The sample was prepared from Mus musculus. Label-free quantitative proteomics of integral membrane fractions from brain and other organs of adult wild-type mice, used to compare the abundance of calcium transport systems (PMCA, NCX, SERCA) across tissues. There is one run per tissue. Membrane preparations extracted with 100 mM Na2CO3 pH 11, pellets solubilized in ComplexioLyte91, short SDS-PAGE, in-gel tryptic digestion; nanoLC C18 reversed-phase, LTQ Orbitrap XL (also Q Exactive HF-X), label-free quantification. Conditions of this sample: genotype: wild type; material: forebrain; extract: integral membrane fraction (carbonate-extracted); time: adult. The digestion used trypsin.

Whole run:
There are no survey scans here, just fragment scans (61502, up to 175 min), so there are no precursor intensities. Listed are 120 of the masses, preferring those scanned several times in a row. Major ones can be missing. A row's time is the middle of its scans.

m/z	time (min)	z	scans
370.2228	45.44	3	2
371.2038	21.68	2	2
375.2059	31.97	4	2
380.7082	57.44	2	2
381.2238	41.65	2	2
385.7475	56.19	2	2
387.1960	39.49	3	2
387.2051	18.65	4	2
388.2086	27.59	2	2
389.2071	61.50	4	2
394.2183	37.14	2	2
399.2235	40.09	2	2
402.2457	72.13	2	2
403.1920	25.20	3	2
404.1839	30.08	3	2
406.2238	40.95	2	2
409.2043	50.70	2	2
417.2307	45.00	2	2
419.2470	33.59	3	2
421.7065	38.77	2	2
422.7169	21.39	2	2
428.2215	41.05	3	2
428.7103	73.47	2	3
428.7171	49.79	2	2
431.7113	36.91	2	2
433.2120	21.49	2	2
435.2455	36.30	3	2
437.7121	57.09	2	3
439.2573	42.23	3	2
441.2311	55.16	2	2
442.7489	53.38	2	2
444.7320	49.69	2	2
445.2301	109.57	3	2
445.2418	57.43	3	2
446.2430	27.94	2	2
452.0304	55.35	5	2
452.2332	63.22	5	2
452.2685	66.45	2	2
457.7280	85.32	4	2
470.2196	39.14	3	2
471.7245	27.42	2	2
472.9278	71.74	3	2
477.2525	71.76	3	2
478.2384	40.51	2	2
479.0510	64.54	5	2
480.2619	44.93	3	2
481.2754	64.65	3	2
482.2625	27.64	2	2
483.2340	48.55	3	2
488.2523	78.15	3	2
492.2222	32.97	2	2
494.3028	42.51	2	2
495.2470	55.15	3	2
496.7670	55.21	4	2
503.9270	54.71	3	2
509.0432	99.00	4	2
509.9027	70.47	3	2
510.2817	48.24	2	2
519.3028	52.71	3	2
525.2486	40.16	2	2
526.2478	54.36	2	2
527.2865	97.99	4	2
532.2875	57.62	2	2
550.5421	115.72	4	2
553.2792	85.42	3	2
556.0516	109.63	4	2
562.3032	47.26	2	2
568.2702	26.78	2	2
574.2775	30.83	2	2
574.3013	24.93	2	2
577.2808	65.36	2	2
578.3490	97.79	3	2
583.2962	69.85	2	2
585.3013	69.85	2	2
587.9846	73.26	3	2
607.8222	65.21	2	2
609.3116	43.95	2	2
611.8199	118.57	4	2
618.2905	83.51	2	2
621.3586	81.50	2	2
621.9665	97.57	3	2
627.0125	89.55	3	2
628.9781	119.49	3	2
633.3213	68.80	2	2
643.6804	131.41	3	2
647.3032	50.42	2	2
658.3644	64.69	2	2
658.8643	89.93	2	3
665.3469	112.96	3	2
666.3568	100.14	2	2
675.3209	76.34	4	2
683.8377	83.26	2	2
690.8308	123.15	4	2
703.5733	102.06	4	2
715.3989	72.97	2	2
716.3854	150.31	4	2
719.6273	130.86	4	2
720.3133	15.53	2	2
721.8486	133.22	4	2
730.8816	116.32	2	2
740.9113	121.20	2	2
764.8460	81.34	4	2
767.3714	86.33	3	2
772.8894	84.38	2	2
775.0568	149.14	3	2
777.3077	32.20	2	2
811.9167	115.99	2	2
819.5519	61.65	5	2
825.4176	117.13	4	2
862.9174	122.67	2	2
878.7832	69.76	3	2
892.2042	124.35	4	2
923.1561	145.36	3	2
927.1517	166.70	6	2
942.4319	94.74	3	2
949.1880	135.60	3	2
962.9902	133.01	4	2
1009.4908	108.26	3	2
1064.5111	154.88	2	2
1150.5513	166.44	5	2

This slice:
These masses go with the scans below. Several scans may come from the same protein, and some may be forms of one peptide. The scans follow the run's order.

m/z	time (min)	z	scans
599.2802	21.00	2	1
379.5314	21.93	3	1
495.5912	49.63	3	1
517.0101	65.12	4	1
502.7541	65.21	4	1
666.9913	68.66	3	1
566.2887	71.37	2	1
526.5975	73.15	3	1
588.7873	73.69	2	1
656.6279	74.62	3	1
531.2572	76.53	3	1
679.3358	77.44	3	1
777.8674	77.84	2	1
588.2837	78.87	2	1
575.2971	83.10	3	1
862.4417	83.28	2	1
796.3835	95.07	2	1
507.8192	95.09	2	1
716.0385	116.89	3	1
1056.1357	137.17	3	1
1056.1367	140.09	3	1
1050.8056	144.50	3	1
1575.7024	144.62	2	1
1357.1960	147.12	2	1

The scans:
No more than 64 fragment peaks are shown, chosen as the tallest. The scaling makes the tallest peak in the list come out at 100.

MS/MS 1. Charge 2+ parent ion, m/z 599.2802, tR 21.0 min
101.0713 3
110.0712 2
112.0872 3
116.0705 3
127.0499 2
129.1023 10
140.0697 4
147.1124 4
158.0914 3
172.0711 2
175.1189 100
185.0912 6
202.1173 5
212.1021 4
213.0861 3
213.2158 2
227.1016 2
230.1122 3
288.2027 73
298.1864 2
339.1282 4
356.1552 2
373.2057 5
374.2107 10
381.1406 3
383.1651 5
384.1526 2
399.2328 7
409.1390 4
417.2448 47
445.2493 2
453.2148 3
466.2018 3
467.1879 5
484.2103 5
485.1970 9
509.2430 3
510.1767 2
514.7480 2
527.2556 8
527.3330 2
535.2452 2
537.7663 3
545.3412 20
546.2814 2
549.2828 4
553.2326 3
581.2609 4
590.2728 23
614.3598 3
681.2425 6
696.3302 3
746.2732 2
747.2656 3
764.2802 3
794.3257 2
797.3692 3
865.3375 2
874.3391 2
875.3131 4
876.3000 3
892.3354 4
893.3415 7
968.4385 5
Fragment ions: y1+ at 175.1189, y2+ at 288.2027, y3+ at 417.2448, parent-H2O++ at 590.2728, y4+ at 545.3412, b5-NH3+ at 485.1970, b8-NH3+ at 893.3415, y3-H2O+ at 399.2328, a2+ at 202.1173, b4-H2O+ at 383.1651, y8+ at 968.4385, b5-H2O+ at 484.2103, b2-H2O+ at 212.1021, b8-H2O+ at 892.3354, C(+47.98)KE internal at 409.1390, b2-NH3+ at 213.0861, a1+ at 101.0713, y5+ at 696.3302, y1-NH3+ at 158.0914, b2+ at 230.1122, TC(+47.98)K internal at 381.1406, y6+ at 797.3692, b7-NH3+ at 764.2802, immonium R-NH3 at 112.0872, GN internal at 172.0711, b4-NH3+ at 384.1526, y4-H2O+ at 527.3330, y9++ at 535.2452
Sequence: QTGNTC(+47.98)KELR [fairly high, 90%]

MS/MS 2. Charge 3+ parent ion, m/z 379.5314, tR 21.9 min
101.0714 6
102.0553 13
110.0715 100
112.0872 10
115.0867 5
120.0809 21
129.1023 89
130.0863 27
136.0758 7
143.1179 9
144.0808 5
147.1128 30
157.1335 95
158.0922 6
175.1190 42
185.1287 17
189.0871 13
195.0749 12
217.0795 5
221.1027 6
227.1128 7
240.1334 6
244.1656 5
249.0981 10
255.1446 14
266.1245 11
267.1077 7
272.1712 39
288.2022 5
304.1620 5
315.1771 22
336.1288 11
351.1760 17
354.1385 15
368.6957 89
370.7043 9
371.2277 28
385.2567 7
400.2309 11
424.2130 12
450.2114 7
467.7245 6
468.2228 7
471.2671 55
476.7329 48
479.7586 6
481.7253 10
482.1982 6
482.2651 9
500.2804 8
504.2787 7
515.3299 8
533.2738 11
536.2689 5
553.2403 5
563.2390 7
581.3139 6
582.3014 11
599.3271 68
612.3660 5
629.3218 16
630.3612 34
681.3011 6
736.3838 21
Fragment ions: immonium H at 110.0715, a2+ at 157.1335, y6++ at 368.6957, y5+ at 599.3271, y4+ at 471.2671, y8++ at 476.7329, y1+ at 175.1190, y2+ at 272.1712, y6+ at 736.3838, b2+ at 185.1287, SEH internal at 354.1385, y2-NH3+ at 255.1446, SE-CO internal at 189.0871, immonium E at 102.0553, SEH-H2O internal at 336.1288, HQ internal at 266.1245, y9++ at 533.2738, y3+ at 400.2309, y5-NH3+ at 582.3014, immonium R-NH3 at 112.0872, EH-H2O internal at 249.0981, EH internal at 267.1077, y8-NH3++ at 468.2228, y1-NH3+ at 158.0922, immonium Q at 101.0714, SEHQ internal at 482.1982, y8-H2O++ at 467.7245, a3+ at 244.1656, SE internal at 217.0795
Sequence: ALSEHQAQPR [high, 99%]

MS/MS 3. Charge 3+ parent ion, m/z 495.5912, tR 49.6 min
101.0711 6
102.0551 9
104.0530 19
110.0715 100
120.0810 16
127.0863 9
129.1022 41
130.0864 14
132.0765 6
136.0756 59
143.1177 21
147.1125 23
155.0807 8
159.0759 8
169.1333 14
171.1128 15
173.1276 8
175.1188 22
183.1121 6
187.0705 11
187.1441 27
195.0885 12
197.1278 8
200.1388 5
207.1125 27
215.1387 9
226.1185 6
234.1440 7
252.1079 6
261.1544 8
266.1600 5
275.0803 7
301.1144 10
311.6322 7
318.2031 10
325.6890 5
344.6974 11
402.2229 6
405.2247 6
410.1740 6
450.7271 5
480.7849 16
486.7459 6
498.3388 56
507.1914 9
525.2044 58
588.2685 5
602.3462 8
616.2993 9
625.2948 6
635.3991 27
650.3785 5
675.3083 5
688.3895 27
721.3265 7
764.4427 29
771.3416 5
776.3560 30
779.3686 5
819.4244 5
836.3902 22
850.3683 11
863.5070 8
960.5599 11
Fragment ions: immonium H at 110.0715, b6+ at 525.2044, y4+ at 498.3388, y6+ at 764.4427, y5+ at 635.3991, y1+ at 175.1188, y8++ at 480.7849, PV-CO internal at 169.1333, b2+ at 195.0885, AD internal at 187.0705, y8+ at 960.5599, b9+ at 850.3683, y5++ at 318.2031, immonium E at 102.0551, b6-H2O+ at 507.1914, PV internal at 197.1278, SA internal at 159.0759, y7+ at 863.5070, b7++ at 311.6322, b8+ at 721.3265, b5+ at 410.1740, b3+ at 252.1079
Sequence: HGGSADPVEHPLLR [high, 99%]

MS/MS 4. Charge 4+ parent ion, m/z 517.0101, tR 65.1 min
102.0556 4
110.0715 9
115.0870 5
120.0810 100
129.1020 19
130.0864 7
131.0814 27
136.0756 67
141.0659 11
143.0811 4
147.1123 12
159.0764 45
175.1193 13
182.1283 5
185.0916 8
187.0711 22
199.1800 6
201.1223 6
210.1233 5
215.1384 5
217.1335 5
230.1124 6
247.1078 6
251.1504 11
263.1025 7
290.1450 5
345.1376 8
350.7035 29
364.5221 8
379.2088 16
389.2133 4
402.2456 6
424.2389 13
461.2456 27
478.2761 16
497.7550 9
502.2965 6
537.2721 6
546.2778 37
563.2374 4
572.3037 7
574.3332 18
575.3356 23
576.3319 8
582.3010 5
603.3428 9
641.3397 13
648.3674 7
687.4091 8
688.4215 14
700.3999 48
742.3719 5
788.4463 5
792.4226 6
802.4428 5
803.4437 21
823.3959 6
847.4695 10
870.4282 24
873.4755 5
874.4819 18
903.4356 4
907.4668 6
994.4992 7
Fragment ions: immonium F at 120.0810, immonium Y at 136.0756, GT internal at 159.0764, y10++ at 546.2778, GT-CO internal at 131.0814, b4-NH3+ at 461.2456, DA internal at 187.0711, y1-H2O+ at 129.1020, b4+ at 478.2761, b3+ at 379.2088, b5+ at 641.3397, y1+ at 147.1123, GT-H2O internal at 141.0659, b2+ at 251.1504, y9++ at 497.7550, immonium H at 110.0715, PS internal at 185.0916, y10+++ at 364.5221, y1-NH3+ at 130.0864, FD internal at 263.1025, y9+ at 994.4992, y6+ at 648.3674, y8+ at 907.4668, y10-H2O++ at 537.2721, b7+ at 903.4356
Sequence: LHQVYFDAPSC(+57.02)VK(+57.02)GGTTK [medium, 70%]

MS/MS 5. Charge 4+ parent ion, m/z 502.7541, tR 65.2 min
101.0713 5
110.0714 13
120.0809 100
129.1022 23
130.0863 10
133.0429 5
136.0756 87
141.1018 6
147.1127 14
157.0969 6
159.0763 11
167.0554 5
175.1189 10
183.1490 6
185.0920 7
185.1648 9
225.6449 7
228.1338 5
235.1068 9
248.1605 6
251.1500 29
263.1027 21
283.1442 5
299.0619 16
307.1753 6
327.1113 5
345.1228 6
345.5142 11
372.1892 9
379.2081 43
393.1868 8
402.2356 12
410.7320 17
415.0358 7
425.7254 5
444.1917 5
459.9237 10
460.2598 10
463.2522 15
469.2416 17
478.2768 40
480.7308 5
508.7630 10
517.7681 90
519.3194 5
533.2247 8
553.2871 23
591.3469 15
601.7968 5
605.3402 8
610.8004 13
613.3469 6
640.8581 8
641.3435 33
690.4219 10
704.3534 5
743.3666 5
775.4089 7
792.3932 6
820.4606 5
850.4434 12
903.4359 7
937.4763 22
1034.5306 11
Fragment ions: immonium F at 120.0809, y10++ at 517.7681, immonium Y at 136.0756, b3+ at 379.2081, b4+ at 478.2768, b5+ at 641.3435, b2+ at 251.1500, y11++ at 553.2871, y1-H2O+ at 129.1022, y9+ at 937.4763, FD internal at 263.1027, y9++ at 469.2416, y5+ at 463.2522, y6+ at 591.3469, y1+ at 147.1127, y12++ at 610.8004, immonium H at 110.0714, y8+ at 850.4434, y10+++ at 345.5142, y10+ at 1034.5306, GT internal at 159.0763, y10-H2O++ at 508.7630, y1-NH3+ at 130.0863, FD-CO internal at 235.1068, b7+ at 903.4359, PS internal at 185.0920, PSC(+57.02) internal at 345.1228, a5+ at 613.3469, PS-CO internal at 157.0969, y2+ at 248.1605, y8++ at 425.7254, PSC(+57.02)V internal at 444.1917, QV internal at 228.1338, immonium C(cam) at 133.0429, immonium Q at 101.0713, PSC(+57.02)-H2O internal at 327.1113, y12-H2O++ at 601.7968
Sequence: LHQVYFDAPSC(+57.02)VKGGTTK [high, 99%]

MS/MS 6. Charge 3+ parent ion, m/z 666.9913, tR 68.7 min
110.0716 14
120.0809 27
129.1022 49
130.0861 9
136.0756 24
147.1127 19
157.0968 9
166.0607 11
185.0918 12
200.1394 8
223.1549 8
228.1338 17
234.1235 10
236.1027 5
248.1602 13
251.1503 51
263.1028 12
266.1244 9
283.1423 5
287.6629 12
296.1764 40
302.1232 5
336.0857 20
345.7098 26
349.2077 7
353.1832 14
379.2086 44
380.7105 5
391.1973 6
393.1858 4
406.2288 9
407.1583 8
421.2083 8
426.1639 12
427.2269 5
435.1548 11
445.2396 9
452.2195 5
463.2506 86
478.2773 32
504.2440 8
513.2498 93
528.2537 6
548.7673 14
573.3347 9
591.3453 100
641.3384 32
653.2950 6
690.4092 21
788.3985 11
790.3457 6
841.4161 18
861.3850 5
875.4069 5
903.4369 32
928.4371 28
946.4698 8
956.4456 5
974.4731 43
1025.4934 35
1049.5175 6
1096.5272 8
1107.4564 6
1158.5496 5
Relative to scan 5, the neutral mass is about 9.04 Da lighter. Shared peaks include that scan's b3+, b4+, b5+, b7+, y1+, y2+, y5+ and y6+. Shifted by that mass, divided by the ion's charge: that scan's y8++ to 421.2083, y9+ to 928.4371, y10+ to 1025.4934, y10++ to 513.2498, y11++ to 548.7673.
Fragment ions: y6+ at 591.3453, y10++ at 513.2498, y5+ at 463.2506, b2+ at 251.1503, y1-H2O+ at 129.1022, b3+ at 379.2086, b8+ at 974.4731, y6++ at 296.1764, y10+ at 1025.4934, b7+ at 903.4369, b4+ at 478.2773, b5+ at 641.3384, y9+ at 928.4371, immonium F at 120.0809, y7++ at 345.7098, immonium Y at 136.0756, y7+ at 690.4092, PSC(+47.98) internal at 336.0857, y1+ at 147.1127, QV internal at 228.1338, immonium H at 110.0716, y11++ at 548.7673, y2+ at 248.1602, y6-NH3++ at 287.6629, FD internal at 263.1028, YFD internal at 426.1639, PS internal at 185.0918, PSC(+47.98)V internal at 435.1548, PS-CO internal at 157.0968, y6-H2O+ at 573.3347, y4+ at 406.2288, y5-H2O+ at 445.2396, HQ internal at 266.1244, y1-NH3+ at 130.0861, a2+ at 223.1549, y8++ at 421.2083, QV-CO internal at 200.1394, y11+ at 1096.5272, y10-H2O++ at 504.2440, y3+ at 349.2077, QVY internal at 391.1973, HQVY internal at 528.2537, b7++ at 452.2195, b10+ at 1158.5496
Sequence: LHQVYFDAPSC(+47.98)VKGGTTK [fairly high, 90%]

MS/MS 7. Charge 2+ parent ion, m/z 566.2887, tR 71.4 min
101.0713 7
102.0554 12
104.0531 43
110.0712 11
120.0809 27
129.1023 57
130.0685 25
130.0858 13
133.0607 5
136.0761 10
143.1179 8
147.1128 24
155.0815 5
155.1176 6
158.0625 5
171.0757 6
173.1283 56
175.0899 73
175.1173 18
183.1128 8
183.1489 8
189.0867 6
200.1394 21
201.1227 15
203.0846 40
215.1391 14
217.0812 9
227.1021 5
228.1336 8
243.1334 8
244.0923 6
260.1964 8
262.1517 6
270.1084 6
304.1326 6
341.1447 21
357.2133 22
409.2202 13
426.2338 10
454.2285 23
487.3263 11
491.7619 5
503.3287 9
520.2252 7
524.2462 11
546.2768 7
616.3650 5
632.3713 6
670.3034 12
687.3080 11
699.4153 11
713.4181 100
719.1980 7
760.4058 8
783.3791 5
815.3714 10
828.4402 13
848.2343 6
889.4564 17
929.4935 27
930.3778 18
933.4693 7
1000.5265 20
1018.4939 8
Fragment ions: y6+ at 713.4181, a2+ at 175.0899, y1-H2O+ at 129.1023, immonium M at 104.0531, b2+ at 203.0846, y8+ at 929.4935, y1+ at 147.1128, PENI internal at 454.2285, y6++ at 357.2133, PEN internal at 341.1447, NI-CO internal at 200.1394, y9+ at 1000.5265, y1-NH3+ at 130.0858, y7+ at 828.4402, immonium E at 102.0554, y4+ at 487.3263, TD internal at 217.0812, NI internal at 228.1336, y2+ at 260.1964, EN internal at 244.0923, b3+ at 304.1326, TD-CO internal at 189.0867, y9-H2O++ at 491.7619, y5+ at 616.3650, PE internal at 227.1021
Sequence: MATDPENIIK [high, 99%]

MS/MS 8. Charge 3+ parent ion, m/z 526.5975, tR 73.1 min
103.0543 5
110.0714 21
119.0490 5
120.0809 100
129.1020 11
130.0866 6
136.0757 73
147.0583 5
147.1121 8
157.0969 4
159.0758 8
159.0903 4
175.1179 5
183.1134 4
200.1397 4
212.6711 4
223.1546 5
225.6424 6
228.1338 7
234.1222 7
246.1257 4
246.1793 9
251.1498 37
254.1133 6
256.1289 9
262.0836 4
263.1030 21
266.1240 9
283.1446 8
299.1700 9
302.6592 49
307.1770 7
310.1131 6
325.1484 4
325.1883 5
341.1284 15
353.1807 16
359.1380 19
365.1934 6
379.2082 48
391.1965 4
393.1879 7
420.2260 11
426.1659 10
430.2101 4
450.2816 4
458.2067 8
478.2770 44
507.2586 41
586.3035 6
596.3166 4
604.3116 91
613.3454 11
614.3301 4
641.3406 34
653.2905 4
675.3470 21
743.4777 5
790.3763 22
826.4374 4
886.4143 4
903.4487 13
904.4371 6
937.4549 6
Against scan 5, this peptide measures about 430.22 Da lighter. Recurring here: scan 5's b2+, b3+, b4+, b5+ and y1+. Moved by the same mass, divided by the ion's charge: scan 5's y8+ to 420.2260 (y3+ here), y9+ to 507.2586 (y4+ here), y10+ to 604.3116 (y5+ here), y10++ to 302.6592 (y5++ here).
Fragment ions: immonium F at 120.0809, y5+ at 604.3116, immonium Y at 136.0757, y5++ at 302.6592, b3+ at 379.2082, b4+ at 478.2770, y4+ at 507.2586, b2+ at 251.1498, b5+ at 641.3406, y7+ at 790.3763, FD internal at 263.1030, immonium H at 110.0714, y6+ at 675.3470, PSC(+71.04) internal at 359.1380, PSC(+71.04)-H2O internal at 341.1284, y1-H2O+ at 129.1020, y3+ at 420.2260, a5+ at 613.3454, YFD internal at 426.1659, APS internal at 256.1289, y2+ at 246.1793, HQ internal at 266.1240, y1+ at 147.1121, PSC(+71.04)V internal at 458.2067, QV internal at 228.1338, HQV internal at 365.1934, y5-H2O+ at 586.3035, y1-NH3+ at 130.0866, a2+ at 223.1546, QV-CO internal at 200.1397, a4+ at 450.2816, QVY internal at 391.1965, SC(+71.04) internal at 262.0836, b7-NH3+ at 886.4143
Sequence: LHQVYFDAPSC(+71.04)VK [fairly high, 90%]

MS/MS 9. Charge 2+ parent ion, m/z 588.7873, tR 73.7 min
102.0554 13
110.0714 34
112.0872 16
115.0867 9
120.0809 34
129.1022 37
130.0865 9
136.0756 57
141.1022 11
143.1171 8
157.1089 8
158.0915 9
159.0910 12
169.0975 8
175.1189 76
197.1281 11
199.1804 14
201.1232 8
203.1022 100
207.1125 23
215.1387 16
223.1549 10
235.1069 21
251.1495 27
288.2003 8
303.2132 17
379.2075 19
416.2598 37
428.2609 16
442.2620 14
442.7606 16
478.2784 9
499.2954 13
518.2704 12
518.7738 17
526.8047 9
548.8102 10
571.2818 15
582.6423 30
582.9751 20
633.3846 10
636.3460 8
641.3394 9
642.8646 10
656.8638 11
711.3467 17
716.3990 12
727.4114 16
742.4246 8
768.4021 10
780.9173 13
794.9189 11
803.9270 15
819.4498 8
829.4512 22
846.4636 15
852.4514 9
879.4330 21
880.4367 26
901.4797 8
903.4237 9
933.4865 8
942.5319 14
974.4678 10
Compared with scan 5, this peptide measures about 831.43 Da lighter. The peaks in common include that scan's b2+, b3+, b4+ and b5+. Moved by the same mass: that scan's y10+ to 203.1022 (y2+ here).
Fragment ions: y2+ at 203.1022, immonium Y at 136.0756, immonium F at 120.0809, immonium H at 110.0714, b2+ at 251.1495, b3+ at 379.2075, b8+ at 974.4678, a2+ at 223.1549, b4+ at 478.2784, b5+ at 641.3394
Sequence: LHQVYFDAPS [high, 99%]

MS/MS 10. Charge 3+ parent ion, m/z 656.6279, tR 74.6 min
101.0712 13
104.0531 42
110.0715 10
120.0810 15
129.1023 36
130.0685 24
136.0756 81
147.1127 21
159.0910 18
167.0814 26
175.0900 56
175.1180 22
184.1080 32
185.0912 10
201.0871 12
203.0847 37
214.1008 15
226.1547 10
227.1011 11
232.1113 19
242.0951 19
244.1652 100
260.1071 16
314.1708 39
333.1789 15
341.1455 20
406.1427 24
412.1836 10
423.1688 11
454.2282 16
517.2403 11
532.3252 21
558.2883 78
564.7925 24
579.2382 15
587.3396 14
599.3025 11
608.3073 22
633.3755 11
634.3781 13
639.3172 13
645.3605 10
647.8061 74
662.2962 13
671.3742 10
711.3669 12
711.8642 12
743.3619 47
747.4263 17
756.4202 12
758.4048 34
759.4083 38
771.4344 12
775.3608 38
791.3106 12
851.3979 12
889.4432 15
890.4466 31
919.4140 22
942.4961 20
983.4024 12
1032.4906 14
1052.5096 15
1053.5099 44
Relative to scan 7, the neutral mass is about 836.30 Da heavier. Shared peaks include scan 7's b2+. Moved by the same mass, divided by the ion's charge: scan 7's y1+ to 983.4024 (y7+ here), y6++ to 775.3608 (y12++ here).
Fragment ions: a2+ at 175.0900, y12-CH4SO++ at 743.3619, immonium M at 104.0531, y12++ at 775.3608, b2+ at 203.0847, y7-CH4SO+ at 919.4140, y1+ at 175.1180, y4+ at 579.2382, y8-CH4SO+ at 1032.4906, y6-CH4SO+ at 791.3106, y7+ at 983.4024
Sequence: MATDPENIIKEM(+15.99)PM(+15.99)C(+57.02)R [fairly high, 90%]
Likely also present: QMYMSLPQGEK (2+, m/z 656.31): y1+ at 147.1127, b2+ at 260.1071, y3+ at 333.1789, b3+ at 423.1688, y5+ at 558.2883, y6+ at 671.3742, y7+ at 758.4048, y8+ at 889.4432, y9+ at 1052.5096

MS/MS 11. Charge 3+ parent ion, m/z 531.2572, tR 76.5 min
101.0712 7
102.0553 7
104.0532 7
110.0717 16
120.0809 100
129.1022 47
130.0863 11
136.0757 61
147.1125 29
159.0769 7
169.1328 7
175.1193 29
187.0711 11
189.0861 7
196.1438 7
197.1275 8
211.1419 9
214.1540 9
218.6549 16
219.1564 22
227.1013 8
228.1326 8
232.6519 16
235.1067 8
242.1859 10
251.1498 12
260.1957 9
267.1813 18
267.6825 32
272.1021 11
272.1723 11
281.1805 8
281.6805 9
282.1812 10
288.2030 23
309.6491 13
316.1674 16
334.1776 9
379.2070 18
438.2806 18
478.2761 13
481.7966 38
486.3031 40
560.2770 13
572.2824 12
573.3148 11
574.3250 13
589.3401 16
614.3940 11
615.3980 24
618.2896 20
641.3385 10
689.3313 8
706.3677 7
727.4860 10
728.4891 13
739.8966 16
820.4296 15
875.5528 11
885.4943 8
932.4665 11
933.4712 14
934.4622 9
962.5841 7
Relative to scan 8, this peptide measures about 13.98 Da heavier. Recurring here: scan 8's b2+, b3+, b4+, b5+ and y1+. Moved by the same mass, divided by the ion's charge: that scan's y5+ to 618.2896, y5++ to 309.6491, y6+ to 689.3313.
Fragment ions: immonium F at 120.0809, immonium Y at 136.0757, y1-H2O+ at 129.1022, y1+ at 147.1125, y5+ at 618.2896, b3+ at 379.2070, immonium H at 110.0717, b4+ at 478.2761, y5++ at 309.6491, b2+ at 251.1498, y1-NH3+ at 130.0863, b5+ at 641.3385, y6+ at 689.3313, immonium Q at 101.0712
Sequence: LHQVYFDAPS(+27.99)C(+57.02)VK [fairly high, 85%]

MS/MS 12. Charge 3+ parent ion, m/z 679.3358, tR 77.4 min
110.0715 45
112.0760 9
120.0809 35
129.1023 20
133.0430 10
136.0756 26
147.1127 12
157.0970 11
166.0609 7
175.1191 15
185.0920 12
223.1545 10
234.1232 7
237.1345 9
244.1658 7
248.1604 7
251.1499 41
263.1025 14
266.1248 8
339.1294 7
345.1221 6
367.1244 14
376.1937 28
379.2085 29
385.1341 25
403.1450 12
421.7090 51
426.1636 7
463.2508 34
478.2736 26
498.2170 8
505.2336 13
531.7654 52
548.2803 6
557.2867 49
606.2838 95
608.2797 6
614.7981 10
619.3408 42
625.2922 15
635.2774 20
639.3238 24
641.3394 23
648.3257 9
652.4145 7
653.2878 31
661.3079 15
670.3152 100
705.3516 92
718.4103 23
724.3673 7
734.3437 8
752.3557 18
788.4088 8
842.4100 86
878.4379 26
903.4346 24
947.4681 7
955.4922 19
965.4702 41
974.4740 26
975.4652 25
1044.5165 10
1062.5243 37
Against scan 5, the neutral mass is about 28.00 Da heavier. Shared peaks include that scan's b2+, b3+, b4+, b5+, b7+, y1+, y2+ and y5+. Shifted by that mass, divided by the ion's charge: that scan's y6+ to 619.3408, y8+ to 878.4379, y9+ to 965.4702, y10+ to 1062.5243, y10++ to 531.7654.
Fragment ions: y10++ at 531.7654, immonium H at 110.0715, y6+ at 619.3408, b2+ at 251.1499, y9+ at 965.4702, y10+ at 1062.5243, immonium F at 120.0809, y5+ at 463.2508, b3+ at 379.2085, b8+ at 974.4740, y8+ at 878.4379, immonium Y at 136.0756, b4+ at 478.2736, b7+ at 903.4346, y7+ at 718.4103, b5+ at 641.3394, y1-H2O+ at 129.1023, y1+ at 147.1127, a2+ at 223.1545, immonium C(cam) at 133.0430, y10-H2O+ at 1044.5165, b6+ at 788.4088, y2+ at 248.1604, YFD internal at 426.1636, y9-H2O+ at 947.4681, PSC(+57.02) internal at 345.1221
Sequence: LHQVYFDAPSC(+57.02)VK(+27.99)GGTTK [fairly high, 90%]

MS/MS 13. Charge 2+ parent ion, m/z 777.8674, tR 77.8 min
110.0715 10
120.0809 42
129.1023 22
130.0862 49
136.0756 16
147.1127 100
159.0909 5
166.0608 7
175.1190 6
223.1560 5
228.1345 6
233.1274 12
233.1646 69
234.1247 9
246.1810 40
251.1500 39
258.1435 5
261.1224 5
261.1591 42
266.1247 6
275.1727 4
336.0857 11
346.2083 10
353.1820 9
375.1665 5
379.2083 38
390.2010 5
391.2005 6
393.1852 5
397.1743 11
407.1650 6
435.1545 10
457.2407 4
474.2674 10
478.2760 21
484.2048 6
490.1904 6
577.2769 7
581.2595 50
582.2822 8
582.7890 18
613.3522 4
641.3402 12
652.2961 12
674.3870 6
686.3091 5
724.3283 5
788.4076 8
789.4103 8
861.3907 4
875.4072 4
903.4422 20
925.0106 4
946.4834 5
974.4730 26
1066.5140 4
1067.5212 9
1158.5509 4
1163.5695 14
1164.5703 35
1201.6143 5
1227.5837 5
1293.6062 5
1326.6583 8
Relative to scan 6, this peptide measures about 444.23 Da lighter. The peaks in common include that scan's b2+, b3+, b4+, b5+, b7+, b8+, b10+ and y1+. Shifted by that mass: scan 6's y7+ to 246.1810 (y2+ here), y9+ to 484.2048 (y4+ here), y10+ to 581.2595 (y5+ here), y11+ to 652.2961 (y6+ here).
Fragment ions: y1+ at 147.1127, y5+ at 581.2595, y1-NH3+ at 130.0862, immonium F at 120.0809, y2+ at 246.1810, b2+ at 251.1500, b3+ at 379.2083, b8+ at 974.4730, y1-H2O+ at 129.1023, b4+ at 478.2760, b7+ at 903.4422, immonium Y at 136.0756, b5+ at 641.3402, y6+ at 652.2961, PSC(+47.98) internal at 336.0857, y3+ at 397.1743, PSC(+47.98)V internal at 435.1545, immonium H at 110.0715, b6+ M+1 at 789.4103, b6+ at 788.4076, y4+ at 484.2048, QV internal at 228.1345, HQ internal at 266.1247, a2+ at 223.1560, a8+ at 946.4834, b10+ at 1158.5509
Sequence: LHQVYFDAPSC(+47.98)VK [fairly high, 90%]

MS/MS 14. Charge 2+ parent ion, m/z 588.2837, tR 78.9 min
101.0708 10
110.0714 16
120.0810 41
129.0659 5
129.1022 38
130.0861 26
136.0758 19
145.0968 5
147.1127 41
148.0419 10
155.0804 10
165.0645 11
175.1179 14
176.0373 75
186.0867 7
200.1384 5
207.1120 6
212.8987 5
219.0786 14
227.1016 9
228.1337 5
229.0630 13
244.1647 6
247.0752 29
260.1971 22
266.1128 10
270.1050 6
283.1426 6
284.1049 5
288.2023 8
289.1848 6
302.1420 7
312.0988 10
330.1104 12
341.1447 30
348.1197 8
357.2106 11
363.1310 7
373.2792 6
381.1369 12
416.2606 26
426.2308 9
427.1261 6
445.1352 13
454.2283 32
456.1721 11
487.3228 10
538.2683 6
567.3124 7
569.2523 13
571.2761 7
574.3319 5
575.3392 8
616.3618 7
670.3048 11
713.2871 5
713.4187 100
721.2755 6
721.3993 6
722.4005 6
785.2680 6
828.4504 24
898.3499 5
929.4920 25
Relative to scan 7, this peptide measures about 43.99 Da heavier. Shared peaks include that scan's y1+, y2+, y4+, y5+, y6+, y6++, y7+ and y8+. Shifted by that mass: scan 7's b2+ to 247.0752, b3+ to 348.1197.
Fragment ions: y6+ at 713.4187, b1+ at 176.0373, y1+ at 147.1127, y1-H2O+ at 129.1022, PENI internal at 454.2283, PEN internal at 341.1447, b2+ at 247.0752, y1-NH3+ at 130.0861, y8+ at 929.4920, y7+ at 828.4504, y2+ at 260.1971, a2+ at 219.0786, b2-H2O+ at 229.0630, b4-H2O+ at 445.1352, b3-H2O+ at 330.1104, DPEN internal at 456.1721, y6++ at 357.2106, y4+ at 487.3228, a1+ at 148.0419, PE internal at 227.1016, b3+ at 348.1197, PENII internal at 567.3124, y5+ at 616.3618, b7-H2O+ at 785.2680, y3+ at 373.2792, NI internal at 228.1337, b8-H2O+ at 898.3499, NI-CO internal at 200.1384
Sequence: (+27.99)-M(+15.99)ATDPENIIK [fairly high, 90%]

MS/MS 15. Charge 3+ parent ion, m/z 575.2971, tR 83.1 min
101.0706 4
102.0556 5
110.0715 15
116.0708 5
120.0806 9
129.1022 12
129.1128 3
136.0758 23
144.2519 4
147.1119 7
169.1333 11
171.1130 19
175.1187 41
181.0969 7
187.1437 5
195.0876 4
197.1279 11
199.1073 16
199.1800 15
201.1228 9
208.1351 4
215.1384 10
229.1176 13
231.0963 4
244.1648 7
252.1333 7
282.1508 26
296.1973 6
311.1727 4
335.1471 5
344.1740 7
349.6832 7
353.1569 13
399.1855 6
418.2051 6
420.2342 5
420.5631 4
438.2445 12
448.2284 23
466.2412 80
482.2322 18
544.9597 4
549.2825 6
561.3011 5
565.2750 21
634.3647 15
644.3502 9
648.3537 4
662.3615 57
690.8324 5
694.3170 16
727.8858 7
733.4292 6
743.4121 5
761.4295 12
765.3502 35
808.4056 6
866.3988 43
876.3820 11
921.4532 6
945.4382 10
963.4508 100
Fragment ions: y8+ at 963.4508, b5+ at 466.2412, b7+ at 662.3615, y7+ at 866.3988, y1+ at 175.1187, y6+ at 765.3502, b6++ at 282.1508, b5-H2O+ at 448.2284, y4+ at 565.2750, PT-CO internal at 171.1130, y8++ at 482.2322, PT internal at 199.1073, y5+ at 694.3170, immonium H at 110.0715, a7+ at 634.3647, b4+ at 353.1569, a5+ at 438.2445, b8+ at 761.4295, PV internal at 197.1279, PV-CO internal at 169.1333, y8-H2O+ at 945.4382, TI internal at 215.1384, immonium F at 120.0806, b7-H2O+ at 644.3502, PT-H2O internal at 181.0969, y13-H2O++ at 727.8858, PTAE internal at 399.1855, PVV internal at 296.1973, y3+ at 418.2051, b4-H2O+ at 335.1471, immonium E at 102.0556, b8-H2O+ at 743.4121, TI-CO internal at 187.1437, b2+ at 195.0876, immonium Q at 101.0706, immonium R at 129.1128
Sequence: HGGTIPVVPTAEFQDR [high, 99%]

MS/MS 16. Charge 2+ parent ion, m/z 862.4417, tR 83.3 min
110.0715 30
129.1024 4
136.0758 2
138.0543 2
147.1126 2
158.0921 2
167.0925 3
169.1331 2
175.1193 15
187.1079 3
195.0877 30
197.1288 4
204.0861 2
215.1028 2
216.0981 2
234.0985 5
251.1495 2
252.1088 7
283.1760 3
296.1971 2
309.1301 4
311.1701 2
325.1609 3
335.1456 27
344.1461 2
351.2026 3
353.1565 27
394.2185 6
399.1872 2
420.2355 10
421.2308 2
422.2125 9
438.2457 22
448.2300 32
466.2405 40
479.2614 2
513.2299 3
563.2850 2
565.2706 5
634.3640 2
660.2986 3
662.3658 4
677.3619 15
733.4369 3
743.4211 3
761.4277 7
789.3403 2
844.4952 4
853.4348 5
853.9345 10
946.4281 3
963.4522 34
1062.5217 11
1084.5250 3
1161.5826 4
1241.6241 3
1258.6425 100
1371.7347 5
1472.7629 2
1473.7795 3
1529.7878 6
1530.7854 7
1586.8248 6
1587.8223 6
The same neutral mass as scan 15, in a different charge state and at about the same time. The peaks in common include scan 15's b2+, b4+, b5+, b7+, b8+, y1+, y4+ and y8+.
Fragment ions: y11+ at 1258.6425, b5+ at 466.2405, y8+ at 963.4522, b5-H2O+ at 448.2300, immonium H at 110.0715, b2+ at 195.0877, b4+ at 353.1565, b4-H2O+ at 335.1456, a5+ at 438.2457, y12-H2O++ at 677.3619, y1+ at 175.1193, y9+ at 1062.5217, parent-NH3++ at 853.9345, y14+ M+1 at 1530.7854, b8+ at 761.4277, b3+ at 252.1088, y15+ M+1 at 1587.8223, y14+ at 1529.7878, y15+ at 1586.8248, b3-H2O+ at 234.0985, y12+ at 1371.7347, parent-H2O++ at 853.4348, y4+ at 565.2706, PV internal at 197.1288, b7+ at 662.3658, y10+ at 1161.5826, y8-NH3+ at 946.4281, b8-H2O+ at 743.4211, a4+ at 325.1609, a2+ at 167.0925, a8+ at 733.4369, y11-NH3+ at 1241.6241, y13+ at 1472.7629, PVV internal at 296.1971, PV-CO internal at 169.1331, GGT internal at 216.0981, PTAE internal at 399.1872, a7+ at 634.3640, b6+ at 563.2850, y1-NH3+ at 158.0921
Sequence: HGGTIPVVPTAEFQDR [high, 99%]

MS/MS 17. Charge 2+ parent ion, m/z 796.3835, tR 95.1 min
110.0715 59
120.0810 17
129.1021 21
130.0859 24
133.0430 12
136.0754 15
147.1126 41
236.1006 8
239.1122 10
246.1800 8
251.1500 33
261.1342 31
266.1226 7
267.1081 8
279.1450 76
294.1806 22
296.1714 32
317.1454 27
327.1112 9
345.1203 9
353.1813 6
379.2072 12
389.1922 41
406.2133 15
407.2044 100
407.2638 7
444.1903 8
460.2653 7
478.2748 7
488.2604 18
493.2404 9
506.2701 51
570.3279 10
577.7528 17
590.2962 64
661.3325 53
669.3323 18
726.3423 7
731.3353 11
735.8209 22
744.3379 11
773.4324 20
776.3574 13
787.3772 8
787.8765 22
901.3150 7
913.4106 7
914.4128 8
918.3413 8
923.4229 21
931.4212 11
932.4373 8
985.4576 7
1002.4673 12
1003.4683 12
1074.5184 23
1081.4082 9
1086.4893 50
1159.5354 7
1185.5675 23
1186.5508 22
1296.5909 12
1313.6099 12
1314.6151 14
Fragment ions: b3+ at 407.2044, b2+ at 279.1450, y5+ at 590.2962, immonium H at 110.0715, y6+ at 661.3325, b4+ at 506.2701, y9+ at 1086.4893, b3-H2O+ at 389.1922, y1+ at 147.1126, a2+ at 251.1500, b2-H2O+ at 261.1342, y1-NH3+ at 130.0859, y10+ at 1185.5675, parent-NH3++ at 787.8765, b10+ at 1186.5508, y8+ at 923.4229, y1-H2O+ at 129.1021, b4-H2O+ at 488.2604, b5+ at 669.3323, immonium F at 120.0810, y3+ at 406.2133, immonium Y at 136.0754, y11+ M+1 at 1314.6151, y7+ at 776.3574, b8+ M+1 at 1003.4683, immonium C(cam) at 133.0430, a3+ at 379.2072, y11+ at 1313.6099, b8+ at 1002.4673, y11-NH3+ at 1296.5909, b7+ at 931.4212, PSC(+57.02) internal at 345.1203, PSC(+57.02)-H2O internal at 327.1112, y4+ at 493.2404, b7-NH3+ at 914.4128, parent-H2O++ at 787.3772, y2+ at 246.1800, PSC(+57.02)V internal at 444.1903, a4+ at 478.2748, b7-H2O+ at 913.4106, HQ internal at 266.1226
Sequence: (+27.99)-LHQVYFDAPSC(+57.02)VK [fairly high, 85%]

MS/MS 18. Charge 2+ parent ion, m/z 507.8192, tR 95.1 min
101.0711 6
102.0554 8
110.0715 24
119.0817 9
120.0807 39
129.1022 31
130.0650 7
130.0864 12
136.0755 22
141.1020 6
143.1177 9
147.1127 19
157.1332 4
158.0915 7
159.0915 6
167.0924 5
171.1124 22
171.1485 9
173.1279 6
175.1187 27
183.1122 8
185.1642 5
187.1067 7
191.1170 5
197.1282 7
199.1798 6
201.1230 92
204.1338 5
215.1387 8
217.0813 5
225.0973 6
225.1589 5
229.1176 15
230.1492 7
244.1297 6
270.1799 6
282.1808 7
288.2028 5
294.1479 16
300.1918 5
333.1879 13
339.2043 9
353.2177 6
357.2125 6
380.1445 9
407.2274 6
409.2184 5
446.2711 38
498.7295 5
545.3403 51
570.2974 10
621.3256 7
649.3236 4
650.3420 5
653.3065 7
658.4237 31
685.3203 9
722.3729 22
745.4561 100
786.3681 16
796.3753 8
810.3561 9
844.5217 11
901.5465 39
Fragment ions: y7+ at 745.4561, y5+ at 545.3403, y9+ at 901.5465, y4+ at 446.2711, y6+ at 658.4237, y1+ at 175.1187, b2+ at 171.1124, y3+ at 333.1879, y8+ at 844.5217, b4-H2O+ at 339.2043, a2+ at 143.1177, y1-NH3+ at 158.0915, VSL-H2O internal at 282.1808, b3+ at 270.1799, GVS internal at 244.1297, b4+ at 357.2125, VSL internal at 300.1918
Sequence: LGVSLVLSAR [high, 99%]

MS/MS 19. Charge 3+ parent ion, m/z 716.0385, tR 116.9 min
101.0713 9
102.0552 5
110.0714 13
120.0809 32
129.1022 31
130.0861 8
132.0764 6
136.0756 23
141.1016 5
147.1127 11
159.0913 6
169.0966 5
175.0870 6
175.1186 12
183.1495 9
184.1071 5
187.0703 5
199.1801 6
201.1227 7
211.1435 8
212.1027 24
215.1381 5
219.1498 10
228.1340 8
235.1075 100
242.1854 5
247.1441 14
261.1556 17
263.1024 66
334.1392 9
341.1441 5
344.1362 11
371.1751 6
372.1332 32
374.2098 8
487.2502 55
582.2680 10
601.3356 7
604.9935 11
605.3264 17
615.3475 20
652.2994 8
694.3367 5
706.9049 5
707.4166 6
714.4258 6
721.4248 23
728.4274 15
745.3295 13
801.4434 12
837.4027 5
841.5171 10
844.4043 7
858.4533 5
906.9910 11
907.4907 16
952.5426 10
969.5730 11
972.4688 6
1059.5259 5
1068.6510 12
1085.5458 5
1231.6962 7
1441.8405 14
Fragment ions: a2+ at 235.1075, b2+ at 263.1024, y4+ at 487.2502, PNC(+57.02) internal at 372.1332, immonium F at 120.0809, y1-H2O+ at 129.1022, PN internal at 212.1027, y12++ at 721.4248, immonium Y at 136.0756, y5+ at 615.3475, y2+ at 261.1556, y15+++ M+1 at 605.3264, y15++ M+1 at 907.4907, y6+ at 728.4274, y12+ at 1441.8405, PNC(+57.02)PLY internal at 745.3295, y9+ at 1068.6510, y13++ at 801.4434, y8+ at 969.5730, y15+++ at 604.9935, y1+ at 147.1127, y15++ at 906.9910, PNC(+57.02)PL internal at 582.2680, y7+ at 841.5171, y8-NH3+ at 952.5426, immonium Q at 101.0713, b3+ at 334.1392, PL-CO internal at 183.1495, y1-NH3+ at 130.0861, PL internal at 211.1435, VQ internal at 228.1340, PLY internal at 374.2098, y10+ at 1231.6962, PLYVQ internal at 601.3356, C(+57.02)PL internal at 371.1751, LK internal at 242.1854, AP-CO internal at 141.1016, y14++ at 858.4533, immonium E at 102.0552, PN-CO internal at 184.1071, AP internal at 169.0966, PEN internal at 341.1441
Sequence: DFAPNC(+57.02)PLYVQILKPENK [high, 99%]

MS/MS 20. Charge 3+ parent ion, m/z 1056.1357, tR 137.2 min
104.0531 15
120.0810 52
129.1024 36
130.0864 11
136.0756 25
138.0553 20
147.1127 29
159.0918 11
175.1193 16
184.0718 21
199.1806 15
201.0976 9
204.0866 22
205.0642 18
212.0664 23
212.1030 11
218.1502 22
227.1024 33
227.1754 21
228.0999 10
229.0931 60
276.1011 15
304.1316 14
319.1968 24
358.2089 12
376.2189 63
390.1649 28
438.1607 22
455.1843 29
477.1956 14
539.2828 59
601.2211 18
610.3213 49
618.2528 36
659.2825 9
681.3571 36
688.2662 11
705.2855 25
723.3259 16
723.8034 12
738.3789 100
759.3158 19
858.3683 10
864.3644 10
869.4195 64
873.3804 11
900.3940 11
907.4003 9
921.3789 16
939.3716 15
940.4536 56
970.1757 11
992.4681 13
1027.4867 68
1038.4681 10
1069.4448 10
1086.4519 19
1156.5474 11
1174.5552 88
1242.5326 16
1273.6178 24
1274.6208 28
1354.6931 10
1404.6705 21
Fragment ions: y8+ at 738.3789, y12+ at 1174.5552, y11+ at 1027.4867, y9+ at 869.4195, y4+ at 376.2189, b2+ at 229.0931, y5+ at 539.2828, y10+ at 940.4536, immonium F at 120.0810, y6+ at 610.3213, y1-H2O+ at 129.1024, y7+ at 681.3571, b5+ at 618.2528, PE internal at 227.1024, b4+ at 455.1843, y1+ at 147.1127, PEY internal at 390.1649, y13+ M+1 at 1274.6208, immonium Y at 136.0756, b6+ at 705.2855, y3+ at 319.1968, y13+ at 1273.6178, b2-NH3+ at 212.0664, y2+ at 218.1502, b4-NH3+ at 438.1607, y14+ at 1404.6705, b9+ at 1086.4519, M(+15.99)G internal at 205.0642, b5-NH3+ at 601.2211, b11+ at 1242.5326, b8-H2O+ at 921.3789, immonium M at 104.0531, M(+15.99)GA internal at 276.1011, PEYS internal at 477.1956, GVM(+15.99) internal at 304.1316, y4-H2O+ at 358.2089, y1-NH3+ at 130.0864, NP internal at 212.1030, y12-H2O+ at 1156.5474, a2+ at 201.0976
Sequence: NNPEYSSFFGVM(+15.99)GASSAMVFSAMGAAYGTAK [high, 98%]

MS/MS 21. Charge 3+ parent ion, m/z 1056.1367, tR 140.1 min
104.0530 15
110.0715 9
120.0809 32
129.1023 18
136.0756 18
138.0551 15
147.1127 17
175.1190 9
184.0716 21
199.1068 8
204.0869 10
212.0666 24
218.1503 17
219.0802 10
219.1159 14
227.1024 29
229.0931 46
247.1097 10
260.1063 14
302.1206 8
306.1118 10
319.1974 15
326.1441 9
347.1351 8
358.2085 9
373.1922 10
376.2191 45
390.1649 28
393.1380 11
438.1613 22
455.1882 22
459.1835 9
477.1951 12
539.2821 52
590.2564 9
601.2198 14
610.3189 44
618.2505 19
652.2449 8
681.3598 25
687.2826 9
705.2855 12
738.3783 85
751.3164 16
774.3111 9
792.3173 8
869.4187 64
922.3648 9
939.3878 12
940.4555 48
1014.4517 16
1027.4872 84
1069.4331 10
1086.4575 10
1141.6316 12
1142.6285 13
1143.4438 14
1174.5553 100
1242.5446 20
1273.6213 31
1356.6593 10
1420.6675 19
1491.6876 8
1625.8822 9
The same precursor as scan 20, but 3 min later. A modification may sit on another residue here, which would move the fragments between the two sites. Recurring here: scan 20's y6+, y7+, y8+, y9+, y10+, y11+, y12+ and y13+.
Fragment ions: y12+ at 1174.5553, y8+ at 738.3783, y11+ at 1027.4872, y9+ at 869.4187, y5+ at 539.2821, y10+ at 940.4555, b2+ at 229.0931, y4+ at 376.2191, y6+ at 610.3189, immonium F at 120.0809, y13+ at 1273.6213, PE internal at 227.1024, PEY internal at 390.1649, y7+ at 681.3598, b2-NH3+ at 212.0666, b4+ at 455.1882, b4-NH3+ at 438.1613, b11+ at 1242.5446, b5+ at 618.2505, y14+ at 1420.6675, immonium Y at 136.0756, y1-H2O+ at 129.1023, y1+ at 147.1127, y2+ at 218.1503, y3+ at 319.1974, immonium M at 104.0530, b5-NH3+ at 601.2198, MGA internal at 260.1063, M(+15.99)V-CO internal at 219.1159, PEYS internal at 477.1951, b6+ at 705.2855, b8+ at 939.3878, SAM(+15.99) internal at 306.1118, b9+ at 1086.4575, b9-NH3+ at 1069.4331, M(+15.99)V internal at 247.1097, y14-CH4SO+ at 1356.6593, AM(+15.99) internal at 219.0802, b3+ at 326.1441, a5+ at 590.2564, y4-H2O+ at 358.2085, b8-NH3+ at 922.3648, b7-H2O+ at 774.3111, PE-CO internal at 199.1068, y15+ at 1491.6876, b7+ at 792.3173
Sequence: NNPEYSSFFGVMGASSAM(+15.99)VFSAMGAAYGTAK [fairly high, 95%]

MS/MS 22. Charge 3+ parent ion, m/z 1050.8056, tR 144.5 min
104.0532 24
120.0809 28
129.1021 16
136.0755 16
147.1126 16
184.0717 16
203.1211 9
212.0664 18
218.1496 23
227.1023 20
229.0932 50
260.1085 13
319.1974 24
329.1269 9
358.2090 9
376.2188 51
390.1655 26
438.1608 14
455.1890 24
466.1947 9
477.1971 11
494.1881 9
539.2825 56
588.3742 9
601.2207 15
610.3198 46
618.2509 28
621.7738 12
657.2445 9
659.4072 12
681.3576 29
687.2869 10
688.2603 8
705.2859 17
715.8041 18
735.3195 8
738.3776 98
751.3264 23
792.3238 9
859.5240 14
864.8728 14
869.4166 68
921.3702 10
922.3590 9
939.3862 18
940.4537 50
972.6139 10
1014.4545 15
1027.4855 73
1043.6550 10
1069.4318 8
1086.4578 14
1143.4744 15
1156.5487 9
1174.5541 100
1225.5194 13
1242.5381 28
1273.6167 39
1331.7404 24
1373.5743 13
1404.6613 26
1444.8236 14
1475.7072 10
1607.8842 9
Relative to scan 20, the neutral mass is about 15.99 Da lighter. Shared peaks include scan 20's y7+, y8+, y9+, y10+, y11+, y12+, y13+ and y14+.
Fragment ions: y12+ at 1174.5541, y8+ at 738.3776, y11+ at 1027.4855, y9+ at 869.4166, y5+ at 539.2825, y4+ at 376.2188, y10+ at 940.4537, b2+ at 229.0932, y6+ at 610.3198, y13+ at 1273.6167, y7+ at 681.3576, b11+ at 1242.5381, immonium F at 120.0809, b5+ at 618.2509, PEY internal at 390.1655, y14+ at 1404.6613, b4+ at 455.1890, y3+ at 319.1974, immonium M at 104.0532, y2+ at 218.1496, PE internal at 227.1023, b8+ at 939.3862, b2-NH3+ at 212.0664, b6+ at 705.2859, y1-H2O+ at 129.1021, y1+ at 147.1126, immonium Y at 136.0755, b5-NH3+ at 601.2207, b10+ at 1143.4744, b9+ at 1086.4578, b4-NH3+ at 438.1608, b11-NH3+ at 1225.5194, MGA internal at 260.1085, b12+ at 1373.5743, PEYS internal at 477.1971, y15+ at 1475.7072, b8-H2O+ at 921.3702, y4-H2O+ at 358.2090, b8-NH3+ at 922.3590, b7+ at 792.3238, y12-H2O+ at 1156.5487, b9-NH3+ at 1069.4318, b6-NH3+ at 688.2603
Sequence: NNPEYSSFFGVMGASSAMVFSAMGAAYGTAK [high, 99%]

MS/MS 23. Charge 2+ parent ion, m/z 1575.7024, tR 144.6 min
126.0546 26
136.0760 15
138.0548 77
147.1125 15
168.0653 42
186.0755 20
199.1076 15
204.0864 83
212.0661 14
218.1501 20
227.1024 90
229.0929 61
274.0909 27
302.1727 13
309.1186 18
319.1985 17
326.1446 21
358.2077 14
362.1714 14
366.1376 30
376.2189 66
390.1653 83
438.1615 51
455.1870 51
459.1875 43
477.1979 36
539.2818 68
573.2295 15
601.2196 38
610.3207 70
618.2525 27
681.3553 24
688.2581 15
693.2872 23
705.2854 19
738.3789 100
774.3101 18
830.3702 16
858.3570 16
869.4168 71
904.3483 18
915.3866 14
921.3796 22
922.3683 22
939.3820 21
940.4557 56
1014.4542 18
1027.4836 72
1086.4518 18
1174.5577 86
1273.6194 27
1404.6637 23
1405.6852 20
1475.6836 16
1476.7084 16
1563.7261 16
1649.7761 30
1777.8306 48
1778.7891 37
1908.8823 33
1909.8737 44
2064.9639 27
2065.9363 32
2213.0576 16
The same neutral mass as scan 22, in a different charge state and at about the same time. The peaks in common include that scan's y8+, y9+, y10+, y11+, y12+, y13+, y14+ and y15+.
Fragment ions: y8+ at 738.3789, PE internal at 227.1024, y12+ at 1174.5577, PEY internal at 390.1653, y11+ at 1027.4836, y9+ at 869.4168, y6+ at 610.3207, y5+ at 539.2818, y4+ at 376.2189, b2+ at 229.0929, y10+ at 940.4557, b4-NH3+ at 438.1615, b4+ at 455.1870, y19+ at 1777.8306, y20+ M+1 at 1909.8737, b5-NH3+ at 601.2196, PEYS internal at 477.1979, y20+ at 1908.8823, y17+ at 1649.7761, y22+ at 2064.9639, y13+ at 1273.6194, b5+ at 618.2525, y7+ at 681.3553, y14+ at 1404.6637, b8-NH3+ at 922.3683, b8-H2O+ at 921.3796, b3+ at 326.1446, b8+ at 939.3820, y2+ at 218.1501, b6+ at 705.2854, b9+ at 1086.4518, b7-H2O+ at 774.3101, b3-NH3+ at 309.1186, y3+ at 319.1985, y15+ at 1475.6836, b6-NH3+ at 688.2581, y1+ at 147.1125, PE-CO internal at 199.1076, immonium Y at 136.0760, y4-H2O+ at 358.2077, b2-NH3+ at 212.0661, y3-NH3+ at 302.1727
Sequence: NNPEYSSFFGVMGASSAMVFSAMGAAYGTAK [high, 99%]

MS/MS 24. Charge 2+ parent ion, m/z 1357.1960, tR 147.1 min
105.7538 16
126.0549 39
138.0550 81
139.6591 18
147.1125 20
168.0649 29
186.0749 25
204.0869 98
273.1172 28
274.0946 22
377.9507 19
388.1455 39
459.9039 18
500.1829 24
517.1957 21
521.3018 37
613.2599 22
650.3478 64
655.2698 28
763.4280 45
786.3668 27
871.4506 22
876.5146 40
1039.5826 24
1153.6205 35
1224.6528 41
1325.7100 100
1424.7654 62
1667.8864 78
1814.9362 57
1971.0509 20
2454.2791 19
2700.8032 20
Fragment ions: y11+ at 1325.7100, y14+ at 1667.8864, y5+ at 650.3478, y12+ at 1424.7654, y15+ at 1814.9362, y6+ at 763.4280, y10+ at 1224.6528, y7+ at 876.5146, SGQD internal at 388.1455, y4+ at 521.3018, y9+ at 1153.6205, SGQ internal at 273.1172, y8+ at 1039.5826, y17+ at 1971.0509, y1+ at 147.1125
Sequence: ILSGQDEGVFGWVTANYLLENFIK [high, 99%]

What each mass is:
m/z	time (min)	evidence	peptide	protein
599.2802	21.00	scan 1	QTGNTC(+47.98)KELR	Syp
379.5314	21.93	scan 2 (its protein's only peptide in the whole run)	ALSEHQAQPR	Fibcd1 (rests on one peptide)
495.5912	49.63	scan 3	HGGSADPVEHPLLR	Kcnt1
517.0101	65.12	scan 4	LHQVYFDAPSC(+57.02)VK(+57.02)GGTTK (uncertain)	Syp, if the peptide is right
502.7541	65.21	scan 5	LHQVYFDAPSC(+57.02)VKGGTTK	Syp
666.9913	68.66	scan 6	LHQVYFDAPSC(+47.98)VKGGTTK	Syp
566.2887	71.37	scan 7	MATDPENIIK	Syp
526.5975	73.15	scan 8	LHQVYFDAPSC(+71.04)VK	Syp
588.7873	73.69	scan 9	LHQVYFDAPS	Syp
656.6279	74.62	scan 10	MATDPENIIKEM(+15.99)PM(+15.99)C(+57.02)R	Syp
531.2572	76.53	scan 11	LHQVYFDAPS(+27.99)C(+57.02)VK	Syp
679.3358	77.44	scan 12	LHQVYFDAPSC(+57.02)VK(+27.99)GGTTK	Syp
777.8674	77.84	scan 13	LHQVYFDAPSC(+47.98)VK	Syp
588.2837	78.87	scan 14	(+27.99)-M(+15.99)ATDPENIIK	Syp
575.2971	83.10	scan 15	HGGTIPVVPTAEFQDR	Glud1
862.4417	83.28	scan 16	HGGTIPVVPTAEFQDR	Glud1
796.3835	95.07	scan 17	(+27.99)-LHQVYFDAPSC(+57.02)VK	Syp
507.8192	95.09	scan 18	LGVSLVLSAR	Dhrs7
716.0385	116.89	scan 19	DFAPNC(+57.02)PLYVQILKPENK	Kcnt1 (or a close relative)
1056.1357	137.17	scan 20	NNPEYSSFFGVM(+15.99)GASSAMVFSAMGAAYGTAK	Atp6v0c
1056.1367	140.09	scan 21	NNPEYSSFFGVMGASSAM(+15.99)VFSAMGAAYGTAK	Atp6v0c
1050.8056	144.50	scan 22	NNPEYSSFFGVMGASSAMVFSAMGAAYGTAK	Atp6v0c
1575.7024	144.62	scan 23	NNPEYSSFFGVMGASSAMVFSAMGAAYGTAK	Atp6v0c
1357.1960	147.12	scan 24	ILSGQDEGVFGWVTANYLLENFIK	Entpd2

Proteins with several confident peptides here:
- Scans 1, 5, 6, 7, 8, 9, 10, 11, 12, 13, 14 and 17: 6 peptides of Synaptophysin (Syp, Q62277). These scans cover residues 77-94 and 170-195 of its 314 residues. Scan 4 may belong here too.
- Scans 3 and 19: 2 peptides of Potassium channel subfamily T member 1 (Kcnt1, Q6ZPR4). These scans cover residues 447-464 and 1059-1072 of its 1224 residues. 1 of the peptides could also come from a close relative.